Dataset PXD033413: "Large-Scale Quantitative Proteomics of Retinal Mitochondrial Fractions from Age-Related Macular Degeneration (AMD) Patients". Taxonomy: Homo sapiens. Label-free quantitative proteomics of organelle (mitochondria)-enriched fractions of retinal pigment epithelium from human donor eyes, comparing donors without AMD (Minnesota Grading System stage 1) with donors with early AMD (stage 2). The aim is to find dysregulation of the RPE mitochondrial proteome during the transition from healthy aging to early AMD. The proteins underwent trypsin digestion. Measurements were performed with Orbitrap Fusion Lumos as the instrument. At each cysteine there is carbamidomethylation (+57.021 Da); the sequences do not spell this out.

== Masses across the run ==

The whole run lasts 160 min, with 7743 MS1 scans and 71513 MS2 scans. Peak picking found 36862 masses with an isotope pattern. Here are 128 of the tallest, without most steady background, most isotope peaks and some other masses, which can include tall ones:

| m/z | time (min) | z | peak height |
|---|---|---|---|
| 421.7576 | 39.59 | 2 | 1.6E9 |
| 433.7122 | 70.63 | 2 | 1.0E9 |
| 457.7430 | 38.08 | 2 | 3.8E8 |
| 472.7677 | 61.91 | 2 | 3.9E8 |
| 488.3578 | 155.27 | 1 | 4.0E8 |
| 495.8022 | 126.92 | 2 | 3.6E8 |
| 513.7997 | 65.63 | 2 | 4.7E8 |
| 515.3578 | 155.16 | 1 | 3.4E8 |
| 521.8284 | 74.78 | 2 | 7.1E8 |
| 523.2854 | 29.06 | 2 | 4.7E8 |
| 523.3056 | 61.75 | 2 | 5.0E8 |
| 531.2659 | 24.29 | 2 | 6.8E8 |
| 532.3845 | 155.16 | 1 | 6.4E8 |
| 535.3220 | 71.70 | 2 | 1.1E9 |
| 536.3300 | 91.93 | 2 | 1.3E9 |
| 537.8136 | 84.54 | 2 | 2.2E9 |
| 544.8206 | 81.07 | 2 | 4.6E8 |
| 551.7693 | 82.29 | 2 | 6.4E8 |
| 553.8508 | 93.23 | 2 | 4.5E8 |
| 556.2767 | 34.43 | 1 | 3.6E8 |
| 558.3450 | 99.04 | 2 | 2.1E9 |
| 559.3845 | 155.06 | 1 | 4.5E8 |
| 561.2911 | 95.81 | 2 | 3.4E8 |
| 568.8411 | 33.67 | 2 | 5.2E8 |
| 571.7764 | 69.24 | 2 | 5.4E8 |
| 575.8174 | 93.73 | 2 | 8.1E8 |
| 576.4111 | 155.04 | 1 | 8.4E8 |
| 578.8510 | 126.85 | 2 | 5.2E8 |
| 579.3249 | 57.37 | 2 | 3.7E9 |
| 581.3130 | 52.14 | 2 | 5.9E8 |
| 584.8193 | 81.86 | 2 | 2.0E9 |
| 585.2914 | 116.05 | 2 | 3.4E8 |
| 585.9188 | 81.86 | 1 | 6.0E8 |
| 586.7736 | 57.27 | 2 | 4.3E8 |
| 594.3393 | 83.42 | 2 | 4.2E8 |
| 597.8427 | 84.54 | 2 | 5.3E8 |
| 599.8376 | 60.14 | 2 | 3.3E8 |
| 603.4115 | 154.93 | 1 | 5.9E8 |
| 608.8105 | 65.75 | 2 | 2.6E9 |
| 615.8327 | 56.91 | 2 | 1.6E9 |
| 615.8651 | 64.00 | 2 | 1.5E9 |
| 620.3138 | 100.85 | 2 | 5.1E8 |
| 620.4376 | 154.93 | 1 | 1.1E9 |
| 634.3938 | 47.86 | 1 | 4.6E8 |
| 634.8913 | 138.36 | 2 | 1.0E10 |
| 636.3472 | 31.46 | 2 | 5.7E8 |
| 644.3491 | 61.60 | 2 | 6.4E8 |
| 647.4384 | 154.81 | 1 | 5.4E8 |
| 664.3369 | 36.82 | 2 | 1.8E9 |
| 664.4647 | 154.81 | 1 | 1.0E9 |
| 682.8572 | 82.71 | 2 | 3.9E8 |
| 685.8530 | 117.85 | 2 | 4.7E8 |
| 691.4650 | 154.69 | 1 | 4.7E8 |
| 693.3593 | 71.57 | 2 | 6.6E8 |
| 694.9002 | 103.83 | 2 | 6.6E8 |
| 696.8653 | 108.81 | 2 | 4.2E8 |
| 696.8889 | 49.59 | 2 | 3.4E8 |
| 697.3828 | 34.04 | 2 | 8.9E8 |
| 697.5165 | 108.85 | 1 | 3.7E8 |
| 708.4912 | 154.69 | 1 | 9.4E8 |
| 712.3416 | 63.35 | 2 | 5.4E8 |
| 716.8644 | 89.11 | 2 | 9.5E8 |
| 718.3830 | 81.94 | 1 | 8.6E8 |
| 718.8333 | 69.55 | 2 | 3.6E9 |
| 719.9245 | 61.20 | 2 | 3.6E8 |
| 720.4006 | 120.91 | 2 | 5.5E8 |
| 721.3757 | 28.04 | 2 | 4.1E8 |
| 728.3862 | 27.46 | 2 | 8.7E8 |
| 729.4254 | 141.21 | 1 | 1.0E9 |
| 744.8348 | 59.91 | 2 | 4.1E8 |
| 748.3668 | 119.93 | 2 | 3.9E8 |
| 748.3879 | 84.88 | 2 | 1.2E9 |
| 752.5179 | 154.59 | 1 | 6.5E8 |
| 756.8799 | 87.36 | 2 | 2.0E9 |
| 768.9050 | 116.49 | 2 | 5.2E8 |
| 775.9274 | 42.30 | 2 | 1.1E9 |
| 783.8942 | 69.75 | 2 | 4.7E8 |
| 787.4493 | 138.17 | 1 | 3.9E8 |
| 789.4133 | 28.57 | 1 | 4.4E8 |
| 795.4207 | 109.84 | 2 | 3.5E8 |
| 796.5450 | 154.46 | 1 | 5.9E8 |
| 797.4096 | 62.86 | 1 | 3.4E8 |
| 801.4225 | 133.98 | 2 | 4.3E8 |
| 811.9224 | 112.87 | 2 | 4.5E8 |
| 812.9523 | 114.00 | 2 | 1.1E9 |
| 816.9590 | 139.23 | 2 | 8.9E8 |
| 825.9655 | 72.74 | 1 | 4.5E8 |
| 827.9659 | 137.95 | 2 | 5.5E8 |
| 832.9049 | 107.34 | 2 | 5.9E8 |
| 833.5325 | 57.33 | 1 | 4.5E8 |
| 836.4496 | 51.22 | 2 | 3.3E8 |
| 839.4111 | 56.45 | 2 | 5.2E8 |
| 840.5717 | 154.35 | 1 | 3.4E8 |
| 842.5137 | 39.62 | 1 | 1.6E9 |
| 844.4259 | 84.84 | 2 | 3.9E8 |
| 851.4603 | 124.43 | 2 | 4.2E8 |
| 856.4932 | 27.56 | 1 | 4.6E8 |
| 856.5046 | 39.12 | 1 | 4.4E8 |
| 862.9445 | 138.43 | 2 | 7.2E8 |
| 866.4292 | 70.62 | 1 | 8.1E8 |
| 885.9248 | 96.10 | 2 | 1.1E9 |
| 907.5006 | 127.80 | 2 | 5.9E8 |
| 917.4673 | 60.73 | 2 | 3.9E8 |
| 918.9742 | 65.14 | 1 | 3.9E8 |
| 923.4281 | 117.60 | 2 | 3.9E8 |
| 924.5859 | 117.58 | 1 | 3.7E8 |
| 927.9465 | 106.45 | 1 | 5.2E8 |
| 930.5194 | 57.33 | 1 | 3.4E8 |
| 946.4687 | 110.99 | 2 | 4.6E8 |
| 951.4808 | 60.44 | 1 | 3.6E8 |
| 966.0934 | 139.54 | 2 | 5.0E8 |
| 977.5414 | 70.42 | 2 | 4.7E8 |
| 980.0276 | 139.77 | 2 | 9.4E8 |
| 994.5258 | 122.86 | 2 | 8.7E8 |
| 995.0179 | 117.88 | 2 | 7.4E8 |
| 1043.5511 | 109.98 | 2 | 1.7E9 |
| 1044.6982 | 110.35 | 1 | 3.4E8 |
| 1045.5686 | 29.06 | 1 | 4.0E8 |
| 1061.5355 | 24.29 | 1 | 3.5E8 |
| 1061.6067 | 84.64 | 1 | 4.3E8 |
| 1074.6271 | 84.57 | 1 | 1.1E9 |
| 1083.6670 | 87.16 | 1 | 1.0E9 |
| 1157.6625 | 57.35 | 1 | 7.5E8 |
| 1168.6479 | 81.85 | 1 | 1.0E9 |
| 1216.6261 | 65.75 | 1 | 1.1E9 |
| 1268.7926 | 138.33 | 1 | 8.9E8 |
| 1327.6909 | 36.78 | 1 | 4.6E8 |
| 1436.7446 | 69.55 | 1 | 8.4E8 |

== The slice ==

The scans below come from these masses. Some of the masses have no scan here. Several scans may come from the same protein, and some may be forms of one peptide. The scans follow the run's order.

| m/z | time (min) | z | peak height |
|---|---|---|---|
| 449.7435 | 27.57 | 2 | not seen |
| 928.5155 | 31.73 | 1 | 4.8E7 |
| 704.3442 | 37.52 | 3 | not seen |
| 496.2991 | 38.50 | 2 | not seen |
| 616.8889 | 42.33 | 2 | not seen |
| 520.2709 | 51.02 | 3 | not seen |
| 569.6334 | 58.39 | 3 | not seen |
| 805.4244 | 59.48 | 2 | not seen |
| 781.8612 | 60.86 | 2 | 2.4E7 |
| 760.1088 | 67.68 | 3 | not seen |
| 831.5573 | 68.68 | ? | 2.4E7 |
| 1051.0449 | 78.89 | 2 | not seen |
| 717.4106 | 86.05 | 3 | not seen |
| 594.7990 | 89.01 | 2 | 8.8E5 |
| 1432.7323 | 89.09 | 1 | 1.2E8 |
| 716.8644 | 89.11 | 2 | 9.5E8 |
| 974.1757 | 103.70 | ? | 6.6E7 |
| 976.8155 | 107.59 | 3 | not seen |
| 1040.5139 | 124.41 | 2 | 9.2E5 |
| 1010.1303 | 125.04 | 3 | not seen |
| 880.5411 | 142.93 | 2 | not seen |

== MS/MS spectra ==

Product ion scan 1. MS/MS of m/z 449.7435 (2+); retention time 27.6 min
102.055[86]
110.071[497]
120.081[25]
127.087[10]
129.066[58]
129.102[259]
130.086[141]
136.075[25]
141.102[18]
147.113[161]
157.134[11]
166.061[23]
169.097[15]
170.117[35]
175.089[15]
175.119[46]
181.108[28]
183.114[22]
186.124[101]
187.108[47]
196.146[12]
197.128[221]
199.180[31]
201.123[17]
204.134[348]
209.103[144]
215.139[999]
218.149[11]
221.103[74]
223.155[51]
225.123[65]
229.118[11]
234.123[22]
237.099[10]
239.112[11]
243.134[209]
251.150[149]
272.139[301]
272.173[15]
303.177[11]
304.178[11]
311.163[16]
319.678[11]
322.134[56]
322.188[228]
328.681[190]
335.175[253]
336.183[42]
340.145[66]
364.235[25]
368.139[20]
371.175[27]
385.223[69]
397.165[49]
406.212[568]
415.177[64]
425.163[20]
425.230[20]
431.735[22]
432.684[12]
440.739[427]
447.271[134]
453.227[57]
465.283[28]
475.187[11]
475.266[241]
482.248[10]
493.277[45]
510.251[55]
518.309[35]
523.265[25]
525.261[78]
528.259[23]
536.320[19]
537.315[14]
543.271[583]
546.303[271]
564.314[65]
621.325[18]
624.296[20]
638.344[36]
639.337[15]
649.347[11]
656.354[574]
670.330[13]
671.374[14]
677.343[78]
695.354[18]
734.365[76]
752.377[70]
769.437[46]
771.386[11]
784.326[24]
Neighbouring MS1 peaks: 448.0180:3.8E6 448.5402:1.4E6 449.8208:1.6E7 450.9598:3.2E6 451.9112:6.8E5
Shortlist:
1. EILHAMGK [0.99]
Ion assignments:
- a2, 215.139
- y5, 543.271
- y6, 656.354
- y4, 406.212
- immonium H, 110.071
- prec-H2O++, 440.739
- y2, 204.134
- y5++, 272.139
- b5-H2O, 546.303
- y1-H2O, 129.102
- y3, 335.175
- b4-H2O, 475.266
- int LHA, 322.188
- b2, 243.134
- y6++, 328.681
- y1, 147.113
- int LH, 251.150
- int HA, 209.103
- y1-NH3, 130.086
- y2-H2O, 186.124
- a1, 102.055
- b6-H2O, 677.343
- b7-H2O, 734.365
- b7, 752.377
- y7++, 385.223
- int HAM, 340.145
- b2-H2O, 225.123
- b5, 564.314
- int LHAM, 453.227
- int LH-CO, 223.155
- int HAMG, 397.165
- y2-NH3, 187.108
- y7, 769.437
- b4, 493.277
- a4, 465.283
- int HA-CO, 181.108
- int ILH, 364.235
- a5, 536.320
- b6, 695.354

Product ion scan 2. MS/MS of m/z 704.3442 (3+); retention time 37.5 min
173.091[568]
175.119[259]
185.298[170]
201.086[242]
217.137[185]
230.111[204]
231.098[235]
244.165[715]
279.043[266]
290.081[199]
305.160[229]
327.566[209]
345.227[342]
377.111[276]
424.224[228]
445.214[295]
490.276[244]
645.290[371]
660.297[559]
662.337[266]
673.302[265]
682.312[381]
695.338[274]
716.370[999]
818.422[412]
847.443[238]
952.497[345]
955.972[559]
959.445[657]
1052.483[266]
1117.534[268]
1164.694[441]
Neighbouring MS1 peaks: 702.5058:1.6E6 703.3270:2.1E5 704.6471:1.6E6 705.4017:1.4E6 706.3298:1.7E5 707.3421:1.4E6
Shortlist:
1. AEGSMAQLPHHHVPEPAFR [0.90]
Ion assignments:
- y6, 716.370
- a2, 173.091
- y17++, 955.972
- y14++, 818.422
- y8, 952.497
- y11++, 662.337
- y1, 175.119
- y4, 490.276
- b2, 201.086
- y2-NH3, 305.160
- a3, 230.111

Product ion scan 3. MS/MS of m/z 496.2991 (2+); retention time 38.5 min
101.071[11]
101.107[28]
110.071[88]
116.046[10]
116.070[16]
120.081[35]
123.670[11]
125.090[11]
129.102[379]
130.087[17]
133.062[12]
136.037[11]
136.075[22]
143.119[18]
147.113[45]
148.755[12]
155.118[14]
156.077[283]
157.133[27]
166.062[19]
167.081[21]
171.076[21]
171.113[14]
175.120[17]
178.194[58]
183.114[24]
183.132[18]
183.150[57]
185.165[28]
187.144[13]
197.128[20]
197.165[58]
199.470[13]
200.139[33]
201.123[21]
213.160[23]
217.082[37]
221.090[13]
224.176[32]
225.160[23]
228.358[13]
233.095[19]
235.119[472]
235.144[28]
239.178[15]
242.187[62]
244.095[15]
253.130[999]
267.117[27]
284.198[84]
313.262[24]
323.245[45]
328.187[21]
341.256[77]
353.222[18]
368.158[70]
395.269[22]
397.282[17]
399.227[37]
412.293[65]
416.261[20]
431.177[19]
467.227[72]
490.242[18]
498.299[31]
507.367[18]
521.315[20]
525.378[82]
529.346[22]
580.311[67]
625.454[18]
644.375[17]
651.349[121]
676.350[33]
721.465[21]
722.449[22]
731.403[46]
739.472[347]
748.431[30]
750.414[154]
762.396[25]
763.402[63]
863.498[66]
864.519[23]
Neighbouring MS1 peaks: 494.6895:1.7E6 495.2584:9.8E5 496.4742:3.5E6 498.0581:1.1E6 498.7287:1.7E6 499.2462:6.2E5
Shortlist:
1. KLVAIVDPH [0.99]
Ion assignments:
- y2, 253.130
- y2-H2O, 235.119
- b7, 739.472
- y1, 156.077
- y7, 750.414
- y6, 651.349
- immonium H, 110.071
- int LVA, 284.198
- b5, 525.378
- b3, 341.256
- y4, 467.227
- y3, 368.158
- y5, 580.311
- y8, 863.498
- b4, 412.293
- b2, 242.187
- b3-H2O, 323.245
- int AIVD, 399.227
- b2-H2O, 224.176
- int LV-CO, 185.165
- a1, 101.107
- a3, 313.262
- b2-NH3, 225.160
- int LV, 213.160
- b7-NH3, 722.449
- b4-NH3, 395.269
- b7-H2O, 721.465
- int IVD, 328.187
- b5-H2O, 507.367
- int VA-CO, 143.119
- int LVAI, 397.282
- int VA, 171.113

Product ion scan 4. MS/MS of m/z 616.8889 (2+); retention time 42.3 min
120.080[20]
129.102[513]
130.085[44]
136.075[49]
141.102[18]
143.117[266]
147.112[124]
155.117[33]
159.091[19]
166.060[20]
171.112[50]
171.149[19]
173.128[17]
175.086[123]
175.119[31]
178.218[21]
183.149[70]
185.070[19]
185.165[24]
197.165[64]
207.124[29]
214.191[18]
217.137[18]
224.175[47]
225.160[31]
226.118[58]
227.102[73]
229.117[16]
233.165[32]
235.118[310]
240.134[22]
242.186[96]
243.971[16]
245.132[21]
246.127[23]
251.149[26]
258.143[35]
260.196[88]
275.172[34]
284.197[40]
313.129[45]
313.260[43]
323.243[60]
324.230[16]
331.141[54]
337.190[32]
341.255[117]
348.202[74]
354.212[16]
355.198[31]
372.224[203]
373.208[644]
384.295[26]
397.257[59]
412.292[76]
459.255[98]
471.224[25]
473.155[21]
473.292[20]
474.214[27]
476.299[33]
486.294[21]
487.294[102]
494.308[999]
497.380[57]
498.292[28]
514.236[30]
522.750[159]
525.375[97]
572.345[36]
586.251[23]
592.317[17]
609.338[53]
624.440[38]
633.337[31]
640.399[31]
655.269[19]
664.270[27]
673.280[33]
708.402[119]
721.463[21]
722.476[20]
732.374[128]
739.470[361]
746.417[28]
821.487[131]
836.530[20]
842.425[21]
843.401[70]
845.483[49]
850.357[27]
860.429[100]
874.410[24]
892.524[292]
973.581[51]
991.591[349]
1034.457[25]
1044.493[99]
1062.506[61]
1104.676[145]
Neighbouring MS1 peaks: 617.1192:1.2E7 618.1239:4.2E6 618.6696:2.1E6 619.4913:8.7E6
Relative to scan 3, this peptide measures about 241.18 Da heavier. Recurring here: that scan's b2, b3, b4, b5 and b7. Shifted by that mass: scan 3's y1 to 397.257 (y3 here), y2 to 494.308 (y4 here), y3 to 609.338 (y5 here), y4 to 708.402 (y6 here), y5 to 821.487 (y7 here).
Shortlist:
1. KLVAIVDPHIK [0.99]
Ion assignments:
- y4, 494.308
- y1-H2O, 129.102
- b7, 739.470
- y9, 991.591
- int PH, 235.118
- y8, 892.524
- int VA-CO, 143.117
- y10, 1104.676
- y7, 821.487
- y1, 147.112
- y6, 708.402
- b3, 341.255
- b9++, 487.294
- b5, 525.375
- b2, 242.186
- y2, 260.196
- b4, 412.292
- int PHI, 348.202
- b3-H2O, 323.243
- y3, 397.257
- a5, 497.380
- y5, 609.338
- b9, 973.581
- int VA, 171.112
- b2-H2O, 224.175
- y1-NH3, 130.085
- a3, 313.260
- int LVA, 284.197
- b6, 624.440
- y4-H2O, 476.299
- b2-NH3, 225.160
- int PH-CO, 207.124
- a4, 384.295
- int HI, 251.149
- b7-H2O, 721.463
- b8, 836.530
- a2, 214.191
- b3-NH3, 324.230

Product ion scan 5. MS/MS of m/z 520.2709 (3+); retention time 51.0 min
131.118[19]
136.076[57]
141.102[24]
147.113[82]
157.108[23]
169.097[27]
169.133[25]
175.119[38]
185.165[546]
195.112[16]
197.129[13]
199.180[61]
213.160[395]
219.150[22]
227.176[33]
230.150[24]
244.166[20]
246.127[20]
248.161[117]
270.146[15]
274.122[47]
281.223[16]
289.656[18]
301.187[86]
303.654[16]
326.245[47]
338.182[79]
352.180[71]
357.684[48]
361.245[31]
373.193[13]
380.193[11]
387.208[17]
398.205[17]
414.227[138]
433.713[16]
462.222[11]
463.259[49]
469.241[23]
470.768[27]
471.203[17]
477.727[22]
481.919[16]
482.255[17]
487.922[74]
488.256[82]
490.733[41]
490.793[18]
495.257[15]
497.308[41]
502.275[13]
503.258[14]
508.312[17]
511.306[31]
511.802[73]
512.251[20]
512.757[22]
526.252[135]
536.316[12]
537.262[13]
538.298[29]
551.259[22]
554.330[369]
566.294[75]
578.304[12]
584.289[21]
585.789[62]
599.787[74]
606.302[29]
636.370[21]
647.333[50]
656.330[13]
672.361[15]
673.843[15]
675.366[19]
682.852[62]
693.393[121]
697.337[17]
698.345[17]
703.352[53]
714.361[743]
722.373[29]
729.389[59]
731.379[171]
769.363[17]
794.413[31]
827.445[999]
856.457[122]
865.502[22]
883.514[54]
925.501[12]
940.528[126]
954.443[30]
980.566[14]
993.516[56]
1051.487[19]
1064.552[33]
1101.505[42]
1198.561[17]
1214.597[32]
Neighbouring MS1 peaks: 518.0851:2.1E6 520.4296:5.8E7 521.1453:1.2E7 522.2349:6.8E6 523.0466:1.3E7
Shortlist:
1. PPATQAHYGGAFLTK [0.99]
Ion assignments:
- y14++, 731.379
- b11++, 526.252
- y8, 856.457
- y7, 693.393
- y2, 248.161
- y1, 147.113
- y9-H2O++, 488.256
- b6, 566.294
- y14+++, 487.922
- b12++, 599.787
- b7++, 352.180
- y13++, 682.852
- immonium Y, 136.076
- y9, 993.516
- b7, 703.352
- y12++, 647.333
- b10++, 490.733
- y10, 1064.552
- y3, 361.245
- int PATQAH, 606.302
- y14-H2O++, 722.373
- a6, 538.298
- y2-H2O, 230.150
- int PATQA, 469.241
- y6, 636.370
- b11, 1051.487
- int PATQ, 398.205
- b12, 1198.561
- b14-NH3++, 698.345
- y4, 508.312
- b2, 195.112
- b8++, 433.713
- b5, 495.257
- int PAT, 270.146
- y13-H2O++, 673.843
- b13++, 656.330
- b9++, 462.222

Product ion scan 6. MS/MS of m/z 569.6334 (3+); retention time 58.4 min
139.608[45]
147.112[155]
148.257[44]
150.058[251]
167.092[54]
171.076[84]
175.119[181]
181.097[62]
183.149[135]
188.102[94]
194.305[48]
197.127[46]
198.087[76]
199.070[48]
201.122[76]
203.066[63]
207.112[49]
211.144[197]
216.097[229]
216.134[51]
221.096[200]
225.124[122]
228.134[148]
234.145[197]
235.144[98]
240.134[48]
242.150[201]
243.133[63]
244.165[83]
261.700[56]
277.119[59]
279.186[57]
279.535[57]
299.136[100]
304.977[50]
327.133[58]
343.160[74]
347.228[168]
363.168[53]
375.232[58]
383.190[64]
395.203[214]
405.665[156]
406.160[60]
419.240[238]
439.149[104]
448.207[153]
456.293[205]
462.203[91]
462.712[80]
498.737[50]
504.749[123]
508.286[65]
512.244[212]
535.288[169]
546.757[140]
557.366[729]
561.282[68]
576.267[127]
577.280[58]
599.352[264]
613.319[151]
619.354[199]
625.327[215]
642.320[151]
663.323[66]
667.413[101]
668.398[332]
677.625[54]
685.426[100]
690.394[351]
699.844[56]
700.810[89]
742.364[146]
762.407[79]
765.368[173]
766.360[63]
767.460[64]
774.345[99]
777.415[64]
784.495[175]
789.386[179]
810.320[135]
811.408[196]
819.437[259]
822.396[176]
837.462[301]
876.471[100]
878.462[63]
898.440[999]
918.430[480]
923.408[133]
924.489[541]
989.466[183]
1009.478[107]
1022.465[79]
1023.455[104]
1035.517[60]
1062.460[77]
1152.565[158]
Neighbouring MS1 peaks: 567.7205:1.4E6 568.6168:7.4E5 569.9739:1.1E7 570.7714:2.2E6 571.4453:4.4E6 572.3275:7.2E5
Shortlist:
1. KKELEEIVQPIISK and an iron(III) ion in place of three protons (+52.911 Da), position not fixed by the fragments [0.90]
Ion assignments:
- y5, 557.366
- y6-NH3, 668.398
- y2, 234.145
- y7, 784.495
- y3, 347.228
- b6++, 405.665
- y1, 147.112
- b6, 810.320
- b7, 923.408
- b3, 439.149
- y6-H2O, 667.413
- y6, 685.426
- b7++, 462.203
- b8, 1022.465
- y7-NH3, 767.460
- y5++, 279.186
- y2-H2O, 216.134

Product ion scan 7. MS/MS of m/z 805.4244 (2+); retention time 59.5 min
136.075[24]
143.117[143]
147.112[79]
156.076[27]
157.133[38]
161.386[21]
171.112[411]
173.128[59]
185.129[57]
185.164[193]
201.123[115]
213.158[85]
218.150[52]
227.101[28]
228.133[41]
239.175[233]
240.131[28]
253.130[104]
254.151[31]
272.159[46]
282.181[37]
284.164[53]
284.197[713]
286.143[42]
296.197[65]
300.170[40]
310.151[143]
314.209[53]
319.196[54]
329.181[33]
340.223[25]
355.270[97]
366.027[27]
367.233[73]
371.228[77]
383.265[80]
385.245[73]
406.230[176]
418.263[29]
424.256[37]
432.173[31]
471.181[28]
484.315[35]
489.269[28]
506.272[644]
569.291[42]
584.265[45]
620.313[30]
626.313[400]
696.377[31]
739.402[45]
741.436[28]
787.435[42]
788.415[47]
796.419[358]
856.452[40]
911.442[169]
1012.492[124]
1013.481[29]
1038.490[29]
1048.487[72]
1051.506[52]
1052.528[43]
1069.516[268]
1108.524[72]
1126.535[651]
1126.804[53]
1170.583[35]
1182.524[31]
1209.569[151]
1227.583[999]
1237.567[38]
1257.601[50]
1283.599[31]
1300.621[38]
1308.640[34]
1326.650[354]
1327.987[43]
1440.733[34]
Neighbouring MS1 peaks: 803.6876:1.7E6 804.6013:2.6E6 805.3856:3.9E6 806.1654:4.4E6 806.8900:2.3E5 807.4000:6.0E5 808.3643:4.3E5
Shortlist:
1. VAIVTGGTDGIGYSTAK [0.99]
Ion assignments:
- y13, 1227.583
- b3, 284.197
- y12, 1126.535
- b2, 171.112
- y6, 626.313
- y8, 796.419
- y14, 1326.650
- y11, 1069.516
- int IV-CO, 185.164
- y4, 406.230
- y9, 911.442
- y13-H2O, 1209.569
- a2, 143.117
- y10, 1012.492
- y2-NH3, 201.123
- a4, 355.270
- int IV, 213.158
- b4, 383.265
- y1, 147.112
- int IVTG, 371.228
- int AIVT, 385.245
- y12-H2O, 1108.524
- int IVT-H2O, 296.197
- int AI, 185.129
- y3, 319.196
- int IVT, 314.209
- y2, 218.150
- y11-H2O, 1051.506
- y7, 739.402
- y5, 569.291
- int GIG, 228.133
- int AI-CO, 157.133
- b5, 484.315
- y14-H2O, 1308.640
- immonium Y, 136.075

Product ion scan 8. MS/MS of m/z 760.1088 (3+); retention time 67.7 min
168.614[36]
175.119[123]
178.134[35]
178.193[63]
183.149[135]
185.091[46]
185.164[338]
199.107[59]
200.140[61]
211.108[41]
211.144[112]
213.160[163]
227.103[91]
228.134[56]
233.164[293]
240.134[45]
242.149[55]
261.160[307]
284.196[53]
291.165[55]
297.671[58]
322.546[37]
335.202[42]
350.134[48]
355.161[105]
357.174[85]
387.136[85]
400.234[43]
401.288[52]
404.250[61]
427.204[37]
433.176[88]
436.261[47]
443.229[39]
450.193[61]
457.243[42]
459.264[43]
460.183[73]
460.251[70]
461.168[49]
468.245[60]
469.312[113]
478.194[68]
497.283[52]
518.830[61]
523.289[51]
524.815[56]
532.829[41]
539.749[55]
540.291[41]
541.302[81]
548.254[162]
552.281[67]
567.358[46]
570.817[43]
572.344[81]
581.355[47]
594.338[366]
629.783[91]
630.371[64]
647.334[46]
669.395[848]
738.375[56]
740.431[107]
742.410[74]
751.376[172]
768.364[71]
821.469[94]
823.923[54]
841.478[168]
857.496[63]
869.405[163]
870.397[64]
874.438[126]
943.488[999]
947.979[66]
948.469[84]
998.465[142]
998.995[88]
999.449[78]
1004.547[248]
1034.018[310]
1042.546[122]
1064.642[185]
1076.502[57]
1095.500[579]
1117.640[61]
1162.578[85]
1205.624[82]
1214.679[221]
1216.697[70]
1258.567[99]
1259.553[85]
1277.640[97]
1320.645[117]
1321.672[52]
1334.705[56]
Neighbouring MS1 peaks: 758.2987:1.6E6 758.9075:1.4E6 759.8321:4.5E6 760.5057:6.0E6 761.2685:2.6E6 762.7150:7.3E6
Shortlist:
1. KQLVKPEQLPIYTAPPLQSK [0.90]
Ion assignments:
- y6, 669.395
- y9, 1004.547
- y11, 1214.679
- b9, 1064.642
- y8, 841.478
- b4, 469.312
- y7, 740.431
- y5, 572.344
- y10, 1117.640
- b10++, 581.355
- b2-NH3, 240.134
- y6++, 335.202
- b9++, 532.829
Likely interfering peptide: IFYPETTDVYDR, 2+, precursor 759.86. Ions: y1 175.119, b2 261.160, y4 552.281, y7 869.405, y9 1095.500, y10 1258.567

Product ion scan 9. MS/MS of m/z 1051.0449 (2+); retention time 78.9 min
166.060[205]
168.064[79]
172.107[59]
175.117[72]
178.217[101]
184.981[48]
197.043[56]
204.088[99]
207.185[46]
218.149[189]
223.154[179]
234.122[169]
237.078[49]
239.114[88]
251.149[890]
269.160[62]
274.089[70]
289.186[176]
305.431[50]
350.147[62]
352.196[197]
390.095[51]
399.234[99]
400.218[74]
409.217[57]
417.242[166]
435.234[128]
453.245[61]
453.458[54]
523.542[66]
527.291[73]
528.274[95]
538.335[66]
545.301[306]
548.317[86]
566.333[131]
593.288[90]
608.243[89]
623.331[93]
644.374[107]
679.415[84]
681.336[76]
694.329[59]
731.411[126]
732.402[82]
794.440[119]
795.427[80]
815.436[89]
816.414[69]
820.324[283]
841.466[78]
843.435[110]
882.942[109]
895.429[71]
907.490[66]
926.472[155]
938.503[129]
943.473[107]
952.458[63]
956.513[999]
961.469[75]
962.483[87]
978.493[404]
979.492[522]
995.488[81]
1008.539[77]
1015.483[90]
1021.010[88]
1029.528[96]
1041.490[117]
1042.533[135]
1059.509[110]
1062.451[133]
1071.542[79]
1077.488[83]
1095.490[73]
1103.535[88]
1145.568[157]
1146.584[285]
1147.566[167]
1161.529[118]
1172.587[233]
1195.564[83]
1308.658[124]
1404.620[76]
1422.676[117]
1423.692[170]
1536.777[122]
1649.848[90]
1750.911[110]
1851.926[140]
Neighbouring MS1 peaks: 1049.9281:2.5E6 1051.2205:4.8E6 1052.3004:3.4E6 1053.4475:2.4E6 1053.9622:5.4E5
Shortlist:
1. LHTTLLDITDPQSVQQAAK, carrying a sodium ion in place of a proton (+21.982 Da) at an undetermined site [0.90]
Ion assignments:
- y9, 956.513
- b2, 251.149
- y5, 545.301
- y11, 1172.587
- b3, 352.196
- y2, 218.149
- a2, 223.154
- y3, 289.186
- y13 M+1, 1423.692
- y4, 417.242
- b10, 1145.568
- prec-NH3++, 1042.533
- b5, 566.333
- y9-H2O, 938.503
- b4-H2O, 435.234
- y7, 731.411
- y13, 1422.676
- y6, 644.374
- y4-H2O, 399.234
- y5-NH3, 528.274
- int HT, 239.114
- b5-H2O, 548.317
- b6, 679.415
- y10, 1071.542
- y4-NH3, 400.218
- b7, 816.414
- a5, 538.335
- b4, 453.245

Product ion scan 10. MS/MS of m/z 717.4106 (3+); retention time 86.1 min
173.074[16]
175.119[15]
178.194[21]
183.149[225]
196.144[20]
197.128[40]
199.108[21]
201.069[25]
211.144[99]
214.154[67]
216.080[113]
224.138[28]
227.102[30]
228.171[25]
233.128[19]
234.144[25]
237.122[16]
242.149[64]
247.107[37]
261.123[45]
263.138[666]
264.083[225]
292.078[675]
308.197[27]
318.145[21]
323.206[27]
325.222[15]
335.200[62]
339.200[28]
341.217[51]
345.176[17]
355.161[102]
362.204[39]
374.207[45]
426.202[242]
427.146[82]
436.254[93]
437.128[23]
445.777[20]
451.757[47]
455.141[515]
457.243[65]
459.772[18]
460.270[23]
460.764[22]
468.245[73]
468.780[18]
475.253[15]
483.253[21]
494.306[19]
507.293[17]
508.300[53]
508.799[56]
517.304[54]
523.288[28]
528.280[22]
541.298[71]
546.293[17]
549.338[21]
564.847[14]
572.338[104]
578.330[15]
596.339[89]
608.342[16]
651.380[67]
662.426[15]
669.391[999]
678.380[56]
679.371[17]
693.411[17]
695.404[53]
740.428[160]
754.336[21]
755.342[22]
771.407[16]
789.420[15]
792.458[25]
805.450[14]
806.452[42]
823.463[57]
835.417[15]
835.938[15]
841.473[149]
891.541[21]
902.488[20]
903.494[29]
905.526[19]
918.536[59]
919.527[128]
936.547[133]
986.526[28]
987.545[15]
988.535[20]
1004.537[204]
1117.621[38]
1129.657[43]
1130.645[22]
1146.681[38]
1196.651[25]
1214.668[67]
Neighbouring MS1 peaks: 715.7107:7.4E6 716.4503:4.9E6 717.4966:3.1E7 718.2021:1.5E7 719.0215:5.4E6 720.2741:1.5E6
Against scan 8, this peptide measures about 128.09 Da lighter. The peaks in common include scan 8's y5, y6, y6++, y7, y8, y9, y10 and y11. Shifted by that mass, divided by the ion's charge: that scan's b4 to 341.217 (b3 here), b9 to 936.547 (b8 here), b9++ to 468.780 (b8++ here), b10++ to 517.304 (b9++ here).
Shortlist:
1. QLVKPEQLPIYTAPPLQSK [0.99]
Ion assignments:
- y6, 669.391
- int LP-CO, 183.149
- y9, 1004.537
- y7, 740.428
- y8, 841.473
- b8, 936.547
- b8-NH3, 919.527
- y5, 572.338
- int PEQ, 355.161
- int LP, 211.144
- int PPLQ, 436.254
- int PEQL, 468.245
- a2, 214.154
- y6-H2O, 651.380
- y11, 1214.668
- b2, 242.149
- y6++, 335.200
- b8-H2O, 918.536
- b7, 823.463
- b6-NH3, 678.380
- b9-H2O++ M+1, 508.799
- b9++, 517.304
- b9-H2O++, 508.300
- b6, 695.404
- b3, 341.217
- int PIY, 374.207
- b10-NH3, 1129.657
- y3, 362.204
- b10, 1146.681
- y10, 1117.621
- int PE, 227.102
- b2-H2O, 224.138
- int PPLQS, 523.288
- y9-H2O, 986.526
- b6-H2O++, 339.200
- b3-H2O, 323.206
- int PPL, 308.197
- int VK, 228.171
- y2, 234.144
- int PE-CO, 199.108
- b5-NH3, 549.338
- int KPEQ, 483.253
- b8-H2O++, 459.772
- b8++, 468.780
- y3-NH3, 345.176
- int PIYTA, 546.293
- int VKP, 325.222
- int PIYT, 475.253
- b7-H2O, 805.450

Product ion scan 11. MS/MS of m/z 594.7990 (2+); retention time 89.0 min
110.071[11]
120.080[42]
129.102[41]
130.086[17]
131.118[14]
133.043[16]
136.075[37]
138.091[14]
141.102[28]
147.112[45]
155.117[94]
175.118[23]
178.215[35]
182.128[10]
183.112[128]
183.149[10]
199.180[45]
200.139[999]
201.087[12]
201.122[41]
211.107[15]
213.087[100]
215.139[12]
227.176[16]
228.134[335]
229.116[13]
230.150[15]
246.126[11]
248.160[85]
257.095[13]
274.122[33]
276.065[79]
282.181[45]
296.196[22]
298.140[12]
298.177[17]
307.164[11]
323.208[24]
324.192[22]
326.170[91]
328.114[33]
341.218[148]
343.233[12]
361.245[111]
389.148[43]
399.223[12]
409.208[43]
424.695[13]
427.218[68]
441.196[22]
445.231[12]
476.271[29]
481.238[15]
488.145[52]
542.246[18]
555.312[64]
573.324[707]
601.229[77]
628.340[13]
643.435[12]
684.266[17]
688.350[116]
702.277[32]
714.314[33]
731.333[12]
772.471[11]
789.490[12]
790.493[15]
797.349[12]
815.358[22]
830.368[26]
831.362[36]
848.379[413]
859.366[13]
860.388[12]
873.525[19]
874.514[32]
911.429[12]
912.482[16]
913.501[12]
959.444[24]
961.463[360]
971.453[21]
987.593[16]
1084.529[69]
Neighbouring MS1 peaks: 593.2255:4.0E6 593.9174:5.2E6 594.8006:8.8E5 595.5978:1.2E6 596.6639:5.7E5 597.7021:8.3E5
Shortlist:
1. NLICDPDLTK [0.99]
Ion assignments:
- a2, 200.139
- y5, 573.324
- y7, 848.379
- y8, 961.463
- b2, 228.134
- b3, 341.218
- y6, 688.350
- y3, 361.245
- int DP, 213.087
- int PDL, 326.170
- y2, 248.160
- int CD, 276.065
- int PDLT, 427.218
- y5-H2O, 555.312
- int CDPD, 488.145
- y1, 147.112
- int LI-CO, 199.180
- int ICD, 389.148
- y1-H2O, 129.102
- y7-NH3, 831.362
- int IC, 274.122
- int DPD, 328.114
- y4, 476.271
- y7-H2O, 830.368
- b3-H2O, 323.208
- b3-NH3, 324.192
- int DPDL, 441.196
- y1-NH3, 130.086
- immonium C(cam), 133.043
- int LI, 227.176
- y8++, 481.238
- y2-H2O, 230.150
- b2-NH3, 211.107
- y7++, 424.695
- y3-H2O, 343.233
- int LT, 215.139
- int IC-CO, 246.126

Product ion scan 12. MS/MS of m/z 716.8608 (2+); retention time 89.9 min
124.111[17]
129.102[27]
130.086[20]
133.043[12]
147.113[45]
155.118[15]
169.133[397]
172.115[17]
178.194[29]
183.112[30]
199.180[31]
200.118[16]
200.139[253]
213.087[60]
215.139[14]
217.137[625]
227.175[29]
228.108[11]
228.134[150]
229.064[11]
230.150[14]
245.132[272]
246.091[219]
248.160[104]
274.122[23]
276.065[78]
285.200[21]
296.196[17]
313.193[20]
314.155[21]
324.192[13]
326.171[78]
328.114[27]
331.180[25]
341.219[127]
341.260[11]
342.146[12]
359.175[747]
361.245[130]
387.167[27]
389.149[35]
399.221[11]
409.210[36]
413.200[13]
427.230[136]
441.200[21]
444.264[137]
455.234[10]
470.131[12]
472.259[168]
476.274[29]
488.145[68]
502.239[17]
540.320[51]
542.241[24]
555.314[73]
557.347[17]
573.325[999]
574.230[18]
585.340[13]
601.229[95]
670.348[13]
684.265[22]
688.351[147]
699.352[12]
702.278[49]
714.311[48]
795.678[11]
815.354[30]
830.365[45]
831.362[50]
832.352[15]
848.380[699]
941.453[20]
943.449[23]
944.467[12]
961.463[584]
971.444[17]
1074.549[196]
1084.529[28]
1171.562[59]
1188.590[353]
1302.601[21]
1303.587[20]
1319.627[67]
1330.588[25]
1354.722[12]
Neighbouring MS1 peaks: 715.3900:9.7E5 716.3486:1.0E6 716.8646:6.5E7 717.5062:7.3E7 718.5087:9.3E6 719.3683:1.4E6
Compared with scan 11, the neutral mass is about 244.12 Da heavier. Shared peaks include that scan's y1, y2, y3, y4, y5, y6, y7 and y8. Moved by the same mass: that scan's b2 to 472.259 (b4 here), b3 to 585.340 (b5 here).
Shortlist:
1. IMNLICDPDLTK [0.99]
Ion assignments:
- y5, 573.325
- b3, 359.175
- y7, 848.380
- a2, 217.137
- y8, 961.463
- y10, 1188.590
- b2, 245.132
- int NL-CO, 200.139
- int MN, 246.091
- y9, 1074.549
- b4, 472.259
- int NL, 228.134
- y6, 688.351
- a4, 444.264
- y3, 361.245
- int NLI, 341.219
- y2, 248.160
- int PDL, 326.171
- int CD, 276.065
- y5-H2O, 555.314
- int CDPD, 488.145
- y11, 1319.627
- int DP, 213.087
- y10-NH3, 1171.562
- y7-NH3, 831.362
- y7-H2O, 830.365
- y1, 147.113
- int ICD, 389.149
- int LI-CO, 199.180
- int LI, 227.175
- y4, 476.274
- int DPD, 328.114
- y1-H2O, 129.102
- a3, 331.180
- int IC, 274.122
- y8-H2O, 943.449
- y11-NH3, 1302.601
- int DPDL, 441.200
- y1-NH3, 130.086
- a5, 557.347
- y2-H2O, 230.150
- int LT, 215.139
- b5, 585.340
- immonium C(cam), 133.043
- b3-NH3, 342.146
- b4-NH3, 455.234

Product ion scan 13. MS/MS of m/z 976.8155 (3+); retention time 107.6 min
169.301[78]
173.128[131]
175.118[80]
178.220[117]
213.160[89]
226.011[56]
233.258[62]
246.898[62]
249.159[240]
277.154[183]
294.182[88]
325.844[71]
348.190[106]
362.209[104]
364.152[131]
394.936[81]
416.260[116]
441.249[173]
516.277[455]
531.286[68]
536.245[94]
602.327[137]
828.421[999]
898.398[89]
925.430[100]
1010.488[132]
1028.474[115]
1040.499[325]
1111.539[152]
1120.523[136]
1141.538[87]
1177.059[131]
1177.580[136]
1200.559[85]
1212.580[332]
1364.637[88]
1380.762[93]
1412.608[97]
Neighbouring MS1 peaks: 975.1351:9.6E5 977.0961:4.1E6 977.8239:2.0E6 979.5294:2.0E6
Shortlist:
1. IYAEVLGYGLSGDAGHITAPDPEGEGALR [0.90]
Ion assignments:
- y8, 828.421
- y12, 1212.580
- y10, 1040.499
- a2, 249.159
- b2, 277.154
- y11, 1111.539
- y6, 602.327
- y23++, 1120.523
- y21++, 1010.488
- y24++, 1177.059
- int YAE, 364.152
- y4, 416.260
- b3, 348.190
- y19++, 925.430
- int VL, 213.160
- y1, 175.118

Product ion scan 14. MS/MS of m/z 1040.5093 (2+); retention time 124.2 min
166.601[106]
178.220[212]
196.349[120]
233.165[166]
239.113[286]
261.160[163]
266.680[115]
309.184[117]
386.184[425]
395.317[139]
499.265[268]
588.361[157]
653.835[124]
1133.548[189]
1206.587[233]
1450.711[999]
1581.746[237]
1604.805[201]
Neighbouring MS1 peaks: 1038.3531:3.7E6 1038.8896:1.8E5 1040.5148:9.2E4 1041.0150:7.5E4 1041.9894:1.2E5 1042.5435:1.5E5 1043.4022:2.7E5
Shortlist:
1. THFLMPFPVNYVGECIR [0.90]
Ion assignments:
- y12, 1450.711
- b3, 386.184
- b2, 239.113
- b4, 499.265
- y13, 1581.746
- y10, 1206.587
- int FL-CO, 233.165
- int FL, 261.160

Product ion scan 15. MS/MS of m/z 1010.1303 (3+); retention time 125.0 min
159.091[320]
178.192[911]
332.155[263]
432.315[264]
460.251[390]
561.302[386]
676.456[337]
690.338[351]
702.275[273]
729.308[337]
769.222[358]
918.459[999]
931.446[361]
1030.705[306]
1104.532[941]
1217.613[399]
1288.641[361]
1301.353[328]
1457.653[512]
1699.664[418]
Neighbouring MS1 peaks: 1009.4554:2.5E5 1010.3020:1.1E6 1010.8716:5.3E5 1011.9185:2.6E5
Shortlist:
1. FLDDNNIVTSSGDTTCALWDIETGQQK [0.90]
Ion assignments:
- y8, 918.459
- y9, 1104.532
- y10, 1217.613
- y4, 460.251
- y5, 561.302
- b8, 931.446
- y11, 1288.641
- y6, 690.338
- immonium W, 159.091
- b6-NH3, 702.275

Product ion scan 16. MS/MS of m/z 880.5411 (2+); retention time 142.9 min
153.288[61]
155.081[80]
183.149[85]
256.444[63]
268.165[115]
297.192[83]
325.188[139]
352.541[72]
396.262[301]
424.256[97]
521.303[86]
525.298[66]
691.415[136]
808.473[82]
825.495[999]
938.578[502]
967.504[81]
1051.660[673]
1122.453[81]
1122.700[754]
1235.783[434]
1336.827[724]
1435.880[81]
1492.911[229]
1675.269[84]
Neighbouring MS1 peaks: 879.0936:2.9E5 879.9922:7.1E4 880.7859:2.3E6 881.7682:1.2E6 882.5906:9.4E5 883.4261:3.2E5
Shortlist:
1. GPIGVTLALLPLLQQAR [0.99]
Ion assignments:
- y7, 825.495
- y10, 1122.700
- y12, 1336.827
- y9, 1051.660
- y8, 938.578
- y11, 1235.783
- a5, 396.262
- y14, 1492.911
- b4, 325.188
- b8-H2O, 691.415
- b3, 268.165
- b5, 424.256
- a4, 297.192
- y7-NH3, 808.473
- b2, 155.081
- b6, 525.298

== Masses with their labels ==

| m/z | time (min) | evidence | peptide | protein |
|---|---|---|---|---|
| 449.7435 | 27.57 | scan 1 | EILHAMGK | MAOB |
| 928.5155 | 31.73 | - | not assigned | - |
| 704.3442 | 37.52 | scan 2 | AEGSMAQLPHHHVPEPAFR | ARHGEF37 |
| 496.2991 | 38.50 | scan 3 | KLVAIVDPH | GANAB |
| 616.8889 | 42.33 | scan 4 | KLVAIVDPHIK | GANAB |
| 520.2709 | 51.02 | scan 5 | PPATQAHYGGAFLTK | RDH5 |
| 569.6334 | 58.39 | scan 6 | KKELEEIVQPIISK with an iron(III) ion in place of three protons (+52.911 Da) (unlocalised) | HSPA5 |
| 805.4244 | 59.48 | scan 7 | VAIVTGGTDGIGYSTAK | DHRSX |
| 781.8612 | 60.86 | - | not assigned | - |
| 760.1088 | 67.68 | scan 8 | KQLVKPEQLPIYTAPPLQSK | APOOL |
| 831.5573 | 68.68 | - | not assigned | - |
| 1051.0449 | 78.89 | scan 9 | LHTTLLDITDPQSVQQAAK with a sodium ion in place of a proton (+21.982 Da) (unlocalised) | RDH5 |
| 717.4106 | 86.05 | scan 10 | QLVKPEQLPIYTAPPLQSK | APOOL |
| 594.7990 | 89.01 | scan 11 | NLICDPDLTK | RDH5 |
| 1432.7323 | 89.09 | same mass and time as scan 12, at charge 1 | IMNLICDPDLTK | RDH5 |
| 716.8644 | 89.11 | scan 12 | IMNLICDPDLTK | RDH5 |
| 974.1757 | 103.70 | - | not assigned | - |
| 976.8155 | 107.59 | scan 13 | IYAEVLGYGLSGDAGHITAPDPEGEGALR | OXSM |
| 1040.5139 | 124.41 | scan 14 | THFLMPFPVNYVGECIR | PITRM1 |
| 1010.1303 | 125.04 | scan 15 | FLDDNNIVTSSGDTTCALWDIETGQQK | GNB3 |
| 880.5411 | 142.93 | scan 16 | GPIGVTLALLPLLQQAR | RDH5 |

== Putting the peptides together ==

- Scans 3 and 4: 2 peptides of Neutral alpha-glucosidase AB (GANAB, Q14697). These scans cover residues 462-472 of its 944 residues.
- Scans 5, 9, 11, 12 and 16: 5 peptides of Retinol dehydrogenase 5 (RDH5, Q92781). These scans cover residues 76-94, 139-155, 230-244 and 252-263 of its 318 residues.
- Scans 8 and 10: 2 peptides of MICOS complex subunit MIC27 (APOOL, Q6UXV4). These scans cover residues 33-52 of its 268 residues.